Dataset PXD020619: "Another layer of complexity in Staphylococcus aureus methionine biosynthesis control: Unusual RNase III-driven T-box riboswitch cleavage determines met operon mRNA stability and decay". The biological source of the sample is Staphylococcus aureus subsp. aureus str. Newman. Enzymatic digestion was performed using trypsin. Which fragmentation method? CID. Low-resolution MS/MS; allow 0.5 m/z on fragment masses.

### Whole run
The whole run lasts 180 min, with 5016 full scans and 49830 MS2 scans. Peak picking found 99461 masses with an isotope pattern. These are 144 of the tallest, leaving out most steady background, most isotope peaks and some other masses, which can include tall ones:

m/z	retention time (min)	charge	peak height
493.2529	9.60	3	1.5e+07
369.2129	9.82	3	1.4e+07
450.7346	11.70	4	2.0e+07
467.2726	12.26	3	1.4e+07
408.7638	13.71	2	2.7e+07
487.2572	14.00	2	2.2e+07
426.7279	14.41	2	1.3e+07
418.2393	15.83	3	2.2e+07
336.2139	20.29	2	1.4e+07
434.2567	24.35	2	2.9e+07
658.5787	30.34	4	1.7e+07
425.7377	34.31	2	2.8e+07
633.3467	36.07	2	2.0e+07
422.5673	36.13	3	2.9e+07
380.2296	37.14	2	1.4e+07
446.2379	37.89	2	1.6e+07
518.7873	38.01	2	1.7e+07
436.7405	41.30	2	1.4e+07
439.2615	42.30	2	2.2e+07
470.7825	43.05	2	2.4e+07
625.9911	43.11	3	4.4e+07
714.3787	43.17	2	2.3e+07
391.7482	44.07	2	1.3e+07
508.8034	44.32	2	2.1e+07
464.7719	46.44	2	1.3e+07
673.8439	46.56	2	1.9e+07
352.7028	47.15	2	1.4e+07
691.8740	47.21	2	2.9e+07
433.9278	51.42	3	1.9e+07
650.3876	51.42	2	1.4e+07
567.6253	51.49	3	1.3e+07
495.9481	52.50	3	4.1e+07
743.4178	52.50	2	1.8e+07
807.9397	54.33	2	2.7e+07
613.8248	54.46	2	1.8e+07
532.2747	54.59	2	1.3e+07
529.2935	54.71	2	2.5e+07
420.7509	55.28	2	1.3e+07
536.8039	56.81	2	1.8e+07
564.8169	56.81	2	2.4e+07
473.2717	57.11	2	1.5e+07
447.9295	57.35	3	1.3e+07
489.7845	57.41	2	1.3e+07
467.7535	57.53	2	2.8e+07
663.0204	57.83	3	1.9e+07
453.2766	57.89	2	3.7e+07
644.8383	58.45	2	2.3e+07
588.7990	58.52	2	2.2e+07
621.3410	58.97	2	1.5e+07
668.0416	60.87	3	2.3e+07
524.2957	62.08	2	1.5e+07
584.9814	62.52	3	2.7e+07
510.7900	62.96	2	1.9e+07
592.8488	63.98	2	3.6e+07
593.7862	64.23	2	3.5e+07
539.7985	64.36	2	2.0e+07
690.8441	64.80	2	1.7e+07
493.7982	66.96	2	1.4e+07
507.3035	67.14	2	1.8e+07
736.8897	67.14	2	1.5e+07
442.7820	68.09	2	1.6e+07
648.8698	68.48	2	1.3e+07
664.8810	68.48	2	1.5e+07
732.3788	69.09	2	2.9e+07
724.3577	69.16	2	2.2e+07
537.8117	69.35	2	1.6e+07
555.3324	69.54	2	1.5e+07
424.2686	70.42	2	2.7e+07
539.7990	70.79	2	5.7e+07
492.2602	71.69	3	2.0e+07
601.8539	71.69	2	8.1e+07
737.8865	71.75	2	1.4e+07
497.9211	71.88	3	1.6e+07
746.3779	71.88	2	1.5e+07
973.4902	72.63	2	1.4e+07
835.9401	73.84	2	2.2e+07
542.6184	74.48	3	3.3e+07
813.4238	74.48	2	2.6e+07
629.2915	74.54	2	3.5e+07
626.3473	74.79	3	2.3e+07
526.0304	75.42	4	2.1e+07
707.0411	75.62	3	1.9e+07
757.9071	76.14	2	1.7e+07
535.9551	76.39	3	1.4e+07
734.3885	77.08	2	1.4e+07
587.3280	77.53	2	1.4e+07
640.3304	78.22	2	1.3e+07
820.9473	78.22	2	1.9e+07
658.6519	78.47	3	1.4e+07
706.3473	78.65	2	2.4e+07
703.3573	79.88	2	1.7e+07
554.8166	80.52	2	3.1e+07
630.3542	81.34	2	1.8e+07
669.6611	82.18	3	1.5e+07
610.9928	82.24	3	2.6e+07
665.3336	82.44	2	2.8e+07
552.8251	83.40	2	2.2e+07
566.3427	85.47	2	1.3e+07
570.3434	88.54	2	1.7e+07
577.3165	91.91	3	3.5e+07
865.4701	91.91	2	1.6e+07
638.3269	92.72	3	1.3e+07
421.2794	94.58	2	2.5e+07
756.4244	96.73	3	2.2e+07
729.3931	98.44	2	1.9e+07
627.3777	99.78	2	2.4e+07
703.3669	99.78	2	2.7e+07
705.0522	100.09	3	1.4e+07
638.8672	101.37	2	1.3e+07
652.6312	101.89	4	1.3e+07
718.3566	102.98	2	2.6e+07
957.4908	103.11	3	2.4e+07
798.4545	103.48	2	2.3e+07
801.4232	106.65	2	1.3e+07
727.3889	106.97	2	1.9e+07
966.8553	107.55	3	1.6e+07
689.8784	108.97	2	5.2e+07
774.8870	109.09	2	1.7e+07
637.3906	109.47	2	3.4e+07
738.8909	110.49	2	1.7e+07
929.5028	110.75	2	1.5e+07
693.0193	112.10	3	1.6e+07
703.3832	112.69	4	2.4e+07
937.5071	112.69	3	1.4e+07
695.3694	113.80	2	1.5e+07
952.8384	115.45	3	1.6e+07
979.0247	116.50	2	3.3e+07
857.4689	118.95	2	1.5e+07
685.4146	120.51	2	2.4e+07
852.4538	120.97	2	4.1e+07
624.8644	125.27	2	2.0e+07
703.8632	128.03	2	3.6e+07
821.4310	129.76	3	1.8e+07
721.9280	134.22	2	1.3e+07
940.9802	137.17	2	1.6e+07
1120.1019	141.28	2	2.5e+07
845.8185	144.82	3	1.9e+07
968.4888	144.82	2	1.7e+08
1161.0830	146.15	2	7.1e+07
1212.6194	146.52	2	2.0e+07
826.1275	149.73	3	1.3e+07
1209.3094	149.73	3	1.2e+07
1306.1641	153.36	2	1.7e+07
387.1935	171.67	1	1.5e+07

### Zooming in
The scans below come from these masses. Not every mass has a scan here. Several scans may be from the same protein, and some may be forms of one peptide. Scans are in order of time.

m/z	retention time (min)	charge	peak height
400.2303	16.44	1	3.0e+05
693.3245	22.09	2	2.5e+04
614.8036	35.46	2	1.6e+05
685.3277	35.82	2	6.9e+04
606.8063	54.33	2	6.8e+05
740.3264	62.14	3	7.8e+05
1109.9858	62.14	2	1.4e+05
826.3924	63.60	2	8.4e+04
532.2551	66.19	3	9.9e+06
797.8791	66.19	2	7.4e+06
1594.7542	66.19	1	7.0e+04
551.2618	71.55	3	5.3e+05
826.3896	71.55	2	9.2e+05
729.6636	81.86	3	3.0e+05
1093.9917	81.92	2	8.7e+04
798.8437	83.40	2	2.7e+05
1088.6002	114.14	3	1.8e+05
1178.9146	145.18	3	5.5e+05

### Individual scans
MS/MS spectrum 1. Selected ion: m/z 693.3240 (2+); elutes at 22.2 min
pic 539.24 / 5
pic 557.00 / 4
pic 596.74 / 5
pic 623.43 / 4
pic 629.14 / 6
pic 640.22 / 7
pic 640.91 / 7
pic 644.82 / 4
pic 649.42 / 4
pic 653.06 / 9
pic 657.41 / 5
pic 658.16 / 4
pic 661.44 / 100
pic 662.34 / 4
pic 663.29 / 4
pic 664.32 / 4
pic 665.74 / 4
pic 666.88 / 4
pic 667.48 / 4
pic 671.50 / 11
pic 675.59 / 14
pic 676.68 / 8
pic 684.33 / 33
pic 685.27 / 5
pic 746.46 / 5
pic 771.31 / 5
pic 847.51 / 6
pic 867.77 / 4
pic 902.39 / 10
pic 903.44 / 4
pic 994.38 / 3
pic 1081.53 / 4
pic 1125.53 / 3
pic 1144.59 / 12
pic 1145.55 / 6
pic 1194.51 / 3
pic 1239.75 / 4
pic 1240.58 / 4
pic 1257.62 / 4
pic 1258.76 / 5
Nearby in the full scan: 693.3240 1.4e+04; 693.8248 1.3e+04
Ranked matches:
* KINQMMTM[Oxidation]MNK (fair)
* KINQMMTMM[Oxidation]NK (speculative)
The doubt is over which residue is modified.
Ions assigned, taking the likeliest candidate:
* 539.24 = y(4)
* 640.22 = y(5)
* 771.31 = y(6)
* 902.39 = y(7)
* 1144.59 = y(9)
* 1257.62 = y(10)
* 746.46 = b(6)
* 847.51 = b(7)
* 994.38 = b(8)
* 1125.53 = b(9)
* 684.33 = prec-H2O(2+)
* 903.44 = y(7) isotope
* 1145.55 = y(9) isotope

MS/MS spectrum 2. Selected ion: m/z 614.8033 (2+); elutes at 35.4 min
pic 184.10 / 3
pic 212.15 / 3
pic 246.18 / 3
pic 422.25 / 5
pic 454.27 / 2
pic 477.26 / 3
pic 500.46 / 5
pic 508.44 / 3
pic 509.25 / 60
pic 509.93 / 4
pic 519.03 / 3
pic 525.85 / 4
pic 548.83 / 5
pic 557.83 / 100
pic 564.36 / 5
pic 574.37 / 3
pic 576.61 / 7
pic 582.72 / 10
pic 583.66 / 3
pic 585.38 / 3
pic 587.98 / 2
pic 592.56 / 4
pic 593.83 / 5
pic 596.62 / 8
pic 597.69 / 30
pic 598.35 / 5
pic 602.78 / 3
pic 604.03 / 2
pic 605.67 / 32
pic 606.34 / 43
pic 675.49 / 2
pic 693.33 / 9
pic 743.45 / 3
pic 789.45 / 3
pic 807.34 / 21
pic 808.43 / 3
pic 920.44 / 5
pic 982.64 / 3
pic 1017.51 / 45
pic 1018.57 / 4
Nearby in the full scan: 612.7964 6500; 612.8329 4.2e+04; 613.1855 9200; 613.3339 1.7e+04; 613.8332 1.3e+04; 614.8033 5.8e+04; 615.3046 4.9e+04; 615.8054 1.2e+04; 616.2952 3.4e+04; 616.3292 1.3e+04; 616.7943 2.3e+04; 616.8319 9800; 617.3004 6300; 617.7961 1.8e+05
Ranked matches:
* NPPINEEM[Oxidation]LR (firm)
Ions assigned:
* 564.36 = y(4)
* 693.33 = y(5)
* 807.34 = y(6)
* 920.44 = y(7)
* 1017.51 = y(8)
* 509.25 = y(8)(2+)
* 557.83 = y(9)(2+)
* 212.15 = b(2)
* 422.25 = b(4)
* 789.45 = y(6)-H2O
* 184.10 = a(2)
* 605.67 = prec-H2O(2+)
* 808.43 = y(6) isotope
* 1018.57 = y(8) isotope

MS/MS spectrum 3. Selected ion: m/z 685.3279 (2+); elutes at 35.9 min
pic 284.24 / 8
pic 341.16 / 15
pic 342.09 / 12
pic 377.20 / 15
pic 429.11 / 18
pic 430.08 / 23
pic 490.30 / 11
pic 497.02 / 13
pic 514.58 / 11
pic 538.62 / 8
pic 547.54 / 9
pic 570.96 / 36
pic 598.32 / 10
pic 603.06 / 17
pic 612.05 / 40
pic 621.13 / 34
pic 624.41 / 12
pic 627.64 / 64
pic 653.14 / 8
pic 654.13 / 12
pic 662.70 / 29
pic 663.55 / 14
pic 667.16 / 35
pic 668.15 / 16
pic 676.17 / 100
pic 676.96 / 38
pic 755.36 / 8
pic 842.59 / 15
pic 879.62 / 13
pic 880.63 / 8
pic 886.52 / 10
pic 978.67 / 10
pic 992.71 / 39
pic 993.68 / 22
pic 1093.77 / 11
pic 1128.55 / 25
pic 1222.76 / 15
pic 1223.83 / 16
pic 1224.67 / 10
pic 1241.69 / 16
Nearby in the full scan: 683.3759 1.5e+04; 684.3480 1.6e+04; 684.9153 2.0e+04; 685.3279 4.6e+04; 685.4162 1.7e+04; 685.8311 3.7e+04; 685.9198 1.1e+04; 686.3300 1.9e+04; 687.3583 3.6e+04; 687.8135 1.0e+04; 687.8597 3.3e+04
Ranked matches:
* KINQMMTMMNK (firm)
Ions assigned:
* 624.41 = y(5)
* 755.36 = y(6)
* 886.52 = y(7)
* 1128.55 = y(9)
* 1241.69 = y(10)
* 978.67 = b(8)
* 1223.83 = b(10)
* 598.32 = b(5)-NH3
* 676.17 = prec-H2O(2+)
* 1224.67 = b(10) isotope

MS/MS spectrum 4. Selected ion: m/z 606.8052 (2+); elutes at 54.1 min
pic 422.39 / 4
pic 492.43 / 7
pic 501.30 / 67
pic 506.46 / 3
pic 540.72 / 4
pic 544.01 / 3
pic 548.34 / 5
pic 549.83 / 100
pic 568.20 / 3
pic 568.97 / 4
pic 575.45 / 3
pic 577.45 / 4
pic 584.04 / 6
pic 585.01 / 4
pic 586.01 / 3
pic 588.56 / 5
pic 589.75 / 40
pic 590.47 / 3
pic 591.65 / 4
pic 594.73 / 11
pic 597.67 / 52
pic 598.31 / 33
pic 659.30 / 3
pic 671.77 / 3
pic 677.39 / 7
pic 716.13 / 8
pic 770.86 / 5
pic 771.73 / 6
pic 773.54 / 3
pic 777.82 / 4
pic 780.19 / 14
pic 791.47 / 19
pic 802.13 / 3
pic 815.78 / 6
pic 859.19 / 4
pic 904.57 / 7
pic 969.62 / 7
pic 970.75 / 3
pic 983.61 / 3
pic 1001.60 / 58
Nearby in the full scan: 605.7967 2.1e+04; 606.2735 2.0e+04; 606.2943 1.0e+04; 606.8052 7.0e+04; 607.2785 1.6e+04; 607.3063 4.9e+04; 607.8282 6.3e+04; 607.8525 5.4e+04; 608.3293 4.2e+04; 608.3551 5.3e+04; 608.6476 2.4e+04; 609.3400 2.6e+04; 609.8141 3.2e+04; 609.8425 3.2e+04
Against scan 2, this peptide measures about 16.00 Da lighter. Shared peaks include that scan's b(4). Shifted by that mass: scan 2's y(4) to 548.34, y(5) to 677.39, y(6) to 791.47, y(7) to 904.57, y(8) to 1001.60.
Ranked matches:
* NPPINEEMLR (firm)
Ions assigned:
* 548.34 = y(4)
* 677.39 = y(5)
* 791.47 = y(6)
* 904.57 = y(7)
* 1001.60 = y(8)
* 501.30 = y(8)(2+)
* 549.83 = y(9)(2+)
* 422.39 = b(4)
* 773.54 = y(6)-H2O
* 983.61 = y(8)-H2O
* 597.67 = prec-H2O(2+)

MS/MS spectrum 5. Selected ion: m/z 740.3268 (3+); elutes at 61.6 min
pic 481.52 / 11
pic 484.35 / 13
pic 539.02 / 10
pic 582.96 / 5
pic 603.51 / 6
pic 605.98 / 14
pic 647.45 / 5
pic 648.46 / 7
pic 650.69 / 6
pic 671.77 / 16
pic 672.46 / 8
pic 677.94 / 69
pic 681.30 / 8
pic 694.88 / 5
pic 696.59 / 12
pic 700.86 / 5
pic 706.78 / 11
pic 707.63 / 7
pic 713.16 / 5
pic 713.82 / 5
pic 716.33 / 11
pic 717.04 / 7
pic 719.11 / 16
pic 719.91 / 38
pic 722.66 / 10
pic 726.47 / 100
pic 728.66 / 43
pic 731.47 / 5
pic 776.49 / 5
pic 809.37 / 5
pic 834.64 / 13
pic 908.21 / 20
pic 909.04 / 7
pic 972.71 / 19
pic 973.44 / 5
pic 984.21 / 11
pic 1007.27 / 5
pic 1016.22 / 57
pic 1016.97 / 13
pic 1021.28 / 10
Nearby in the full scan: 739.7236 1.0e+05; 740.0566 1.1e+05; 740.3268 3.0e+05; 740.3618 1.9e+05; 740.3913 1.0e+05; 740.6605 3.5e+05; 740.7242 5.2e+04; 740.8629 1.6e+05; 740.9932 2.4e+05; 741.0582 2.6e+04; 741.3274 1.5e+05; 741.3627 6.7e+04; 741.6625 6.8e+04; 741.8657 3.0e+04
Ranked matches:
* TSSEM[Oxidation]M[Oxidation]EWEDGKEYPVIR (firm)
Ions assigned:
* 484.35 = y(4)
* 647.45 = y(5)
* 776.49 = y(6)
* 481.52 = y(8)(2+)
* 539.02 = y(9)(2+)
* 603.51 = y(10)(2+)
* 696.59 = y(11)(2+)
* 834.64 = y(13)(2+)
* 605.98 = y(14)(3+)
* 972.71 = y(15)(2+)
* 1016.22 = y(16)(2+)
* 677.94 = y(16)(3+)
* 706.78 = y(17)(3+)
* 722.66 = b(12)(2+)
* 681.30 = b(6)-H2O

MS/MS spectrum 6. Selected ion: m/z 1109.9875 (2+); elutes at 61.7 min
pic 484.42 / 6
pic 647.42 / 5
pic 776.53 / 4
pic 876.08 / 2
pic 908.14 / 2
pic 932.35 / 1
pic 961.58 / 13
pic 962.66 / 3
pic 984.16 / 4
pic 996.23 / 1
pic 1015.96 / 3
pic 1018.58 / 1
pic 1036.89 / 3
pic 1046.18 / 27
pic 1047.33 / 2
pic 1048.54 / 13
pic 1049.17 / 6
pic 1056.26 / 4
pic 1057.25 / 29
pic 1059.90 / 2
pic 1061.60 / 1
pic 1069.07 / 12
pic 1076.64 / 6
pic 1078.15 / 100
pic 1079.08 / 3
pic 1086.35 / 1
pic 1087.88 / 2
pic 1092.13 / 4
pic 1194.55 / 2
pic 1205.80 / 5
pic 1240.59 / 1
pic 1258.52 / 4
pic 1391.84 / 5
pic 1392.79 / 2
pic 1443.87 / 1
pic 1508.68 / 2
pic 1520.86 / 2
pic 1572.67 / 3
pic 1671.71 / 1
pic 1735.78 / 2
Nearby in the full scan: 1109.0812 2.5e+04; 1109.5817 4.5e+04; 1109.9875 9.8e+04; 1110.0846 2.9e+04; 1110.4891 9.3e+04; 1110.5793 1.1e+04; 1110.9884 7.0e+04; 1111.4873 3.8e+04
Same neutral mass as scan 5, in a different charge state and at about the same time. The peaks in common include scan 5's y(4), y(5), y(6) and y(16)(2+).
Ranked matches:
* TSSEM[Oxidation]M[Oxidation]EWEDGKEYPVIR (firm)
Ions assigned:
* 484.42 = y(4)
* 647.42 = y(5)
* 776.53 = y(6)
* 961.58 = y(8)
* 1076.64 = y(9)
* 1205.80 = y(10)
* 1391.84 = y(11)
* 1520.86 = y(12)
* 1015.96 = y(16)(2+)
* 1258.52 = b(10)
* 1572.67 = b(13)
* 1735.78 = b(14)
* 1240.59 = b(10)-H2O
* 962.66 = y(8) isotope
* 1392.79 = y(11) isotope

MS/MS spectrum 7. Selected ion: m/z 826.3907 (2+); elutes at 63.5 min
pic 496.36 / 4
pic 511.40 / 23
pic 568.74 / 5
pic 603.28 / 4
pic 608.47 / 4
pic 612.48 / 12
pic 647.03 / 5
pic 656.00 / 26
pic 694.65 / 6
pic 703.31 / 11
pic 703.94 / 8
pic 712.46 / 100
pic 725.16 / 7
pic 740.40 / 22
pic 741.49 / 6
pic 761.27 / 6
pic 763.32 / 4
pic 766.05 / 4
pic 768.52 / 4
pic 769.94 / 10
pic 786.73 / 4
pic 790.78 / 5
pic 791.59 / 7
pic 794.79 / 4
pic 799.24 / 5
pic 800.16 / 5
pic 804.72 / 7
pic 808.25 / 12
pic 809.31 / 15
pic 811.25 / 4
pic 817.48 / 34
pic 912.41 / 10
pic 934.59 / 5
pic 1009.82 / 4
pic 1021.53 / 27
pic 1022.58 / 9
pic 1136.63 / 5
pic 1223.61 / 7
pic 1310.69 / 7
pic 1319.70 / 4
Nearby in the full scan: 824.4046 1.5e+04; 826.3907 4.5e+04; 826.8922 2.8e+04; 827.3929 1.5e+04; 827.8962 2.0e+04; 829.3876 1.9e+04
Ranked matches:
* LDISSDSH[Carbamidomethyl]PFYTGR (good)
Ions assigned:
* 496.36 = y(4)
* 740.40 = y(6)
* 934.59 = y(7)
* 1021.53 = y(8)
* 511.40 = y(8)(2+)
* 1136.63 = y(9)
* 568.74 = y(9)(2+)
* 1223.61 = y(10)
* 612.48 = y(10)(2+)
* 1310.69 = y(11)
* 656.00 = y(11)(2+)
* 712.46 = y(12)(2+)
* 769.94 = y(13)(2+)
* 912.41 = b(8)
* 1319.70 = b(11)
* 703.31 = y(12)-H2O(2+)
* 817.48 = prec-H2O(2+)
* 741.49 = y(6) isotope
* 1022.58 = y(8) isotope

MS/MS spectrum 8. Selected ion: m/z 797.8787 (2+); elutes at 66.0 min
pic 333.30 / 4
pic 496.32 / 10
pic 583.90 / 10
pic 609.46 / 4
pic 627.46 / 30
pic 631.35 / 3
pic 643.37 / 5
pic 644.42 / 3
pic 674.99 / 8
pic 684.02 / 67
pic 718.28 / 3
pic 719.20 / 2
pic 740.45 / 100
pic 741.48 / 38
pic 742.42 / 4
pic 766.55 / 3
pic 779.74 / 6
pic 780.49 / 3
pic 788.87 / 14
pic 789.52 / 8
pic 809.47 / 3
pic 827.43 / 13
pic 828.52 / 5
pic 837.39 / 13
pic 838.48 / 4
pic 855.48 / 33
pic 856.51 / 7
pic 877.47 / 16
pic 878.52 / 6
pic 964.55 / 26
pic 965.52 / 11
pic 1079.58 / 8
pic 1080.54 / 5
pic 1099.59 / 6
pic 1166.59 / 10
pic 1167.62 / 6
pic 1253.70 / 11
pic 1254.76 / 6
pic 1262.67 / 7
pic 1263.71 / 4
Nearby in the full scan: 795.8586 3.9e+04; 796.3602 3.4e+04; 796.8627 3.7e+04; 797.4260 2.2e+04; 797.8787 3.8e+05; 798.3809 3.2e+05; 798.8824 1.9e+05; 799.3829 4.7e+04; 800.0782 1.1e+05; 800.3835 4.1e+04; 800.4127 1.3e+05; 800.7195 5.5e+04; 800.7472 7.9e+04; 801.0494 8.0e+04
Against scan 7, this peptide measures about 57.02 Da lighter. Recurring here: that scan's y(4) and y(6). Shifted by that mass: that scan's b(8) to 855.48, b(11) to 1262.67, y(7) to 877.47, y(8) to 964.55, y(9) to 1079.58.
Ranked matches:
* LDISSDSHPFYTGR (firm)
Ions assigned:
* 333.30 = y(3)
* 496.32 = y(4)
* 643.37 = y(5)
* 740.45 = y(6)
* 877.47 = y(7)
* 964.55 = y(8)
* 1079.58 = y(9)
* 1166.59 = y(10)
* 583.90 = y(10)(2+)
* 1253.70 = y(11)
* 627.46 = y(11)(2+)
* 684.02 = y(12)(2+)
* 631.35 = b(6)
* 718.28 = b(7)
* 855.48 = b(8)
* 1099.59 = b(10)
* 1262.67 = b(11)
* 674.99 = y(12)-H2O(2+)
* 837.39 = b(8)-H2O
* 827.43 = a(8)
* 788.87 = prec-H2O(2+)
* 644.42 = y(5) isotope
* 741.48 = y(6) isotope
* 838.48 = b(8)-H2O isotope
* 856.51 = b(8) isotope
* 878.52 = y(7) isotope
* 965.52 = y(8) isotope
* 1080.54 = y(9) isotope
* 1167.62 = y(10) isotope
* 1254.76 = y(11) isotope
* 1263.71 = b(11) isotope

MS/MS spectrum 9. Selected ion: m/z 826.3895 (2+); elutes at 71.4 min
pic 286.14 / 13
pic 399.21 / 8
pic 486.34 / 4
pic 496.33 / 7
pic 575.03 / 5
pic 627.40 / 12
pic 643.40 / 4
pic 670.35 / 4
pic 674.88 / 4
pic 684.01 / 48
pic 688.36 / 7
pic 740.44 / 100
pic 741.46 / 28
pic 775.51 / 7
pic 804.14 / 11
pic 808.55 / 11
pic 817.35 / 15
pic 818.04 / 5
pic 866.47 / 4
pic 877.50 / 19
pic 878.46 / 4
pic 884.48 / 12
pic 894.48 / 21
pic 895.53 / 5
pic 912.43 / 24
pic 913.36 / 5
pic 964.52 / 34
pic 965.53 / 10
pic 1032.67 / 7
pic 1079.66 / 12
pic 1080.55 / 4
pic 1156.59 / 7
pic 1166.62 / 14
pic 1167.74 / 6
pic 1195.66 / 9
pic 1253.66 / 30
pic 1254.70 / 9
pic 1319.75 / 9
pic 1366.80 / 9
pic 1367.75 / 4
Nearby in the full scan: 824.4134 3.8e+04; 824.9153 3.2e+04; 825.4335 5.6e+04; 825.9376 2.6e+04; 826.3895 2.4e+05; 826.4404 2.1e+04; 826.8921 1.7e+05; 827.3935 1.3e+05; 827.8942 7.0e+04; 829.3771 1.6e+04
The same precursor as scan 7, but 8 min later. A modification may sit on another residue here, which would move the fragments between the two sites. Recurring here: scan 7's b(8), b(11), y(4) and y(6).
Ranked matches:
* [Carbamidomethyl]-LDISSDSHPFYTGR (fair)
Ions assigned:
* 496.33 = y(4)
* 643.40 = y(5)
* 740.44 = y(6)
* 877.50 = y(7)
* 964.52 = y(8)
* 1079.66 = y(9)
* 1166.62 = y(10)
* 1253.66 = y(11)
* 627.40 = y(11)(2+)
* 1366.80 = y(12)
* 684.01 = y(12)(2+)
* 286.14 = b(2)
* 399.21 = b(3)
* 486.34 = b(4)
* 688.36 = b(6)
* 775.51 = b(7)
* 912.43 = b(8)
* 1156.59 = b(10)
* 1319.75 = b(11)
* 575.03 = y(10)-H2O(2+)
* 674.88 = y(12)-H2O(2+)
* 670.35 = b(6)-H2O
* 894.48 = b(8)-H2O
* 884.48 = a(8)
* 817.35 = prec-H2O(2+)
* 741.46 = y(6) isotope
* 878.46 = y(7) isotope
* 895.53 = b(8)-H2O isotope
* 913.36 = b(8) isotope
* 965.53 = y(8) isotope
* 1080.55 = y(9) isotope
* 1167.74 = y(10) isotope
* 1254.70 = y(11) isotope
* 1367.75 = y(12) isotope

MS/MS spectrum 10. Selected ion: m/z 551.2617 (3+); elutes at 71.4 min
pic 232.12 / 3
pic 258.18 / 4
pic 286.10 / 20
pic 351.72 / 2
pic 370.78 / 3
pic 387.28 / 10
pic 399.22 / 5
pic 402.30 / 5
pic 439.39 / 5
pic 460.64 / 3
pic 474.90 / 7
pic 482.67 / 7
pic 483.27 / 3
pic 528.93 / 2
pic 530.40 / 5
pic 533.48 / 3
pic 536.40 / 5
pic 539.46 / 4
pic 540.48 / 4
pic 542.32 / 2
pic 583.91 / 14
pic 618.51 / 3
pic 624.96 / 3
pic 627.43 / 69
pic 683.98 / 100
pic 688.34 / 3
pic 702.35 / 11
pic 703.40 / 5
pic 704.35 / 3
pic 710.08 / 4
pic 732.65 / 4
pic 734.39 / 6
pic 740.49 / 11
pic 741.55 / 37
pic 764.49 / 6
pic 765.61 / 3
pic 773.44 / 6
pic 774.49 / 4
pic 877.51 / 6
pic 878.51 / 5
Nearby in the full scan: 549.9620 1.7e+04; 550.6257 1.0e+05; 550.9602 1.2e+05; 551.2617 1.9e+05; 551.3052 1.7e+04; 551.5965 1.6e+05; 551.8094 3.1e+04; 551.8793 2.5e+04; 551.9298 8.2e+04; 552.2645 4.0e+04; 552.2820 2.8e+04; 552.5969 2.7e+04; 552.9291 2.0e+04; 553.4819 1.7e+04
Relative to scan 8, the neutral mass is about 57.02 Da heavier. Recurring here: scan 8's y(6), y(7), y(10)(2+), y(11)(2+) and y(12)(2+). Shifted by that mass: scan 8's b(6) to 688.34.
Ranked matches:
* [Carbamidomethyl]-LDISSDSHPFYTGR (good)
Ions assigned:
* 232.12 = y(2)
* 740.49 = y(6)
* 877.51 = y(7)
* 439.39 = y(7)(2+)
* 540.48 = y(9)(2+)
* 583.91 = y(10)(2+)
* 627.43 = y(11)(2+)
* 683.98 = y(12)(2+)
* 741.55 = y(13)(2+)
* 286.10 = b(2)
* 399.22 = b(3)
* 688.34 = b(6)
* 258.18 = a(2)

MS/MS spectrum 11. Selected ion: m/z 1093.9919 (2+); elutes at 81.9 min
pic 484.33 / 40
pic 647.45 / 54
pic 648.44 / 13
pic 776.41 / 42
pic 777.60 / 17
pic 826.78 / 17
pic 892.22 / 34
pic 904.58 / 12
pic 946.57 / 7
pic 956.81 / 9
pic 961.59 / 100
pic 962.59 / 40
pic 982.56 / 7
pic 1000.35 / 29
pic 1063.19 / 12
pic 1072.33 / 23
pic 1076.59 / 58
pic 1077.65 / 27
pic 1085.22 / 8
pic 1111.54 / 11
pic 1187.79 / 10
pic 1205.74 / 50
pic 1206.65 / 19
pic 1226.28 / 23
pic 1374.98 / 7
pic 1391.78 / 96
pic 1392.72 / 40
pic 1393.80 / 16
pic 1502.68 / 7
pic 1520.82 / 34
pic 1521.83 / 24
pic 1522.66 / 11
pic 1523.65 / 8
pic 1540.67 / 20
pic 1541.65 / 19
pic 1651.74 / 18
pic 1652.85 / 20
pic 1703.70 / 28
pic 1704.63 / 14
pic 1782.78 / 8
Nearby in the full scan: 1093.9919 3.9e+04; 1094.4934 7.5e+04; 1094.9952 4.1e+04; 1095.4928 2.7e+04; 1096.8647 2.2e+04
Against scan 5, this peptide measures about 31.99 Da lighter. Recurring here: scan 5's y(4), y(5) and y(6). Moved by the same mass, divided by the ion's charge: that scan's y(15)(2+) to 956.81, y(16)(2+) to 1000.35.
Ranked matches:
* TSSEMMEWEDGKEYPVIR (firm)
Ions assigned:
* 484.33 = y(4)
* 647.45 = y(5)
* 776.41 = y(6)
* 904.58 = y(7)
* 961.59 = y(8)
* 1076.59 = y(9)
* 1205.74 = y(10)
* 1391.78 = y(11)
* 1520.82 = y(12)
* 1651.74 = y(13)
* 826.78 = y(13)(2+)
* 892.22 = y(14)(2+)
* 956.81 = y(15)(2+)
* 1000.35 = y(16)(2+)
* 982.56 = b(8)
* 1111.54 = b(9)
* 1540.67 = b(13)
* 1703.70 = b(14)
* 1502.68 = y(12)-H2O
* 1782.78 = y(14) or b(15)-H2O
* 1085.22 = prec-H2O(2+)
* 648.44 = y(5) isotope
* 777.60 = y(6) isotope
* 962.59 = y(8) isotope
* 1077.65 = y(9) isotope
* 1206.65 = y(10) isotope
* 1392.72 = y(11) isotope
* 1521.83 = y(12) isotope
* 1541.65 = b(13) isotope
* 1652.85 = y(13) isotope
* 1704.63 = b(14) isotope

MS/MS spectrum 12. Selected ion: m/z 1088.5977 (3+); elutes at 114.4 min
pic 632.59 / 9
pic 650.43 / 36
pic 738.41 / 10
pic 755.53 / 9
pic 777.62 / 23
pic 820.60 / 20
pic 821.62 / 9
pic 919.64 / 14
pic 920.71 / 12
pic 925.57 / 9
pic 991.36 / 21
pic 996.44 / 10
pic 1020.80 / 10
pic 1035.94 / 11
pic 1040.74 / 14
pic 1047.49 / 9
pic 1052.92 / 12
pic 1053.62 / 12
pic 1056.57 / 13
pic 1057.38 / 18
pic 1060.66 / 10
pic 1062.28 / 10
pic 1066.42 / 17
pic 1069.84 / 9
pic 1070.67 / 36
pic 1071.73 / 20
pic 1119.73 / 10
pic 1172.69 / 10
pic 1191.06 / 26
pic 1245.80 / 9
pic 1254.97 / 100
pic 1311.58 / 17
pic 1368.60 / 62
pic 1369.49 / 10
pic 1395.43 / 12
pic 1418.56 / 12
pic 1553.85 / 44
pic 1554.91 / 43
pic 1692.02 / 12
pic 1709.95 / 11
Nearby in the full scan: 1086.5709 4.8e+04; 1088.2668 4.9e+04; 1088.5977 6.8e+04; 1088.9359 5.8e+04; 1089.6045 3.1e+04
Ranked matches:
* INSNVNIGANSVVLQSVPSYSTVVGIPGHIVK selected as M+1 (fair)
Ions assigned:
* 650.43 = y(6)
* 820.60 = y(8)
* 919.64 = y(9)
* 1119.73 = y(11)
* 1553.85 = y(15)
* 777.62 = y(15)(2+)
* 991.36 = y(19)(2+)
* 1040.74 = y(20)(2+)
* 1191.06 = y(23)(2+)
* 1254.97 = y(25)(2+)
* 1311.58 = y(26)(2+)
* 1368.60 = y(27)(2+)
* 755.53 = b(7)
* 1709.95 = b(17)
* 1172.69 = b(23)(2+)
* 925.57 = y(18)-H2O(2+)
* 1245.80 = y(25)-H2O(2+)
* 738.41 = b(7)-NH3
* 1056.57 = a(11)
* 821.62 = y(8) isotope
* 1554.91 = y(15) isotope

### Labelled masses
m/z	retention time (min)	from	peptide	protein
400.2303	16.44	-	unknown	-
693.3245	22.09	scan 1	KINQMMTM[Oxidation]MNK (site uncertain)	SAV1343
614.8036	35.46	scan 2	NPPINEEM[Oxidation]LR	SAV1343
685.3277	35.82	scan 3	KINQMMTMMNK	SAV1343
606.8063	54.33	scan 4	NPPINEEMLR	SAV1343
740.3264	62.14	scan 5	TSSEM[Oxidation]M[Oxidation]EWEDGKEYPVIR	rpmE2
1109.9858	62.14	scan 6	TSSEM[Oxidation]M[Oxidation]EWEDGKEYPVIR	rpmE2
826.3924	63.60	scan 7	LDISSDSH[Carbamidomethyl]PFYTGR	rpmE2
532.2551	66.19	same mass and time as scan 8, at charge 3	LDISSDSHPFYTGR	rpmE2
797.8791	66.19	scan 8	LDISSDSHPFYTGR	rpmE2
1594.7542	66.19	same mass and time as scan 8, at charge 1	LDISSDSHPFYTGR	rpmE2
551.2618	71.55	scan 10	[Carbamidomethyl]-LDISSDSHPFYTGR	rpmE2
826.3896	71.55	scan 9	[Carbamidomethyl]-LDISSDSHPFYTGR (uncertain)	rpmE2, if the peptide is right
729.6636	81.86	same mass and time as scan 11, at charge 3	TSSEMMEWEDGKEYPVIR	rpmE2
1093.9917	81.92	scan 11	TSSEMMEWEDGKEYPVIR	rpmE2
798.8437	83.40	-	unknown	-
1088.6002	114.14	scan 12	INSNVNIGANSVVLQSVPSYSTVVGIPGHIVK selected as M+1 (uncertain)	cysE, if the peptide is right
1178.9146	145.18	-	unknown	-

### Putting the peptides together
- Scans 1, 2, 3 and 4: 2 peptides of UPF0154 protein SAV1343 (SAV1343, P67290). These scans cover residues 36-45 and 59-69 of its 80 residues.
- Scans 5, 6, 7, 8, 10 and 11: 2 peptides of Large ribosomal subunit protein bL31B (rpmE2, A6QIW4). These scans cover residues 30-61 of its 84 residues. Scan 9 may belong here too.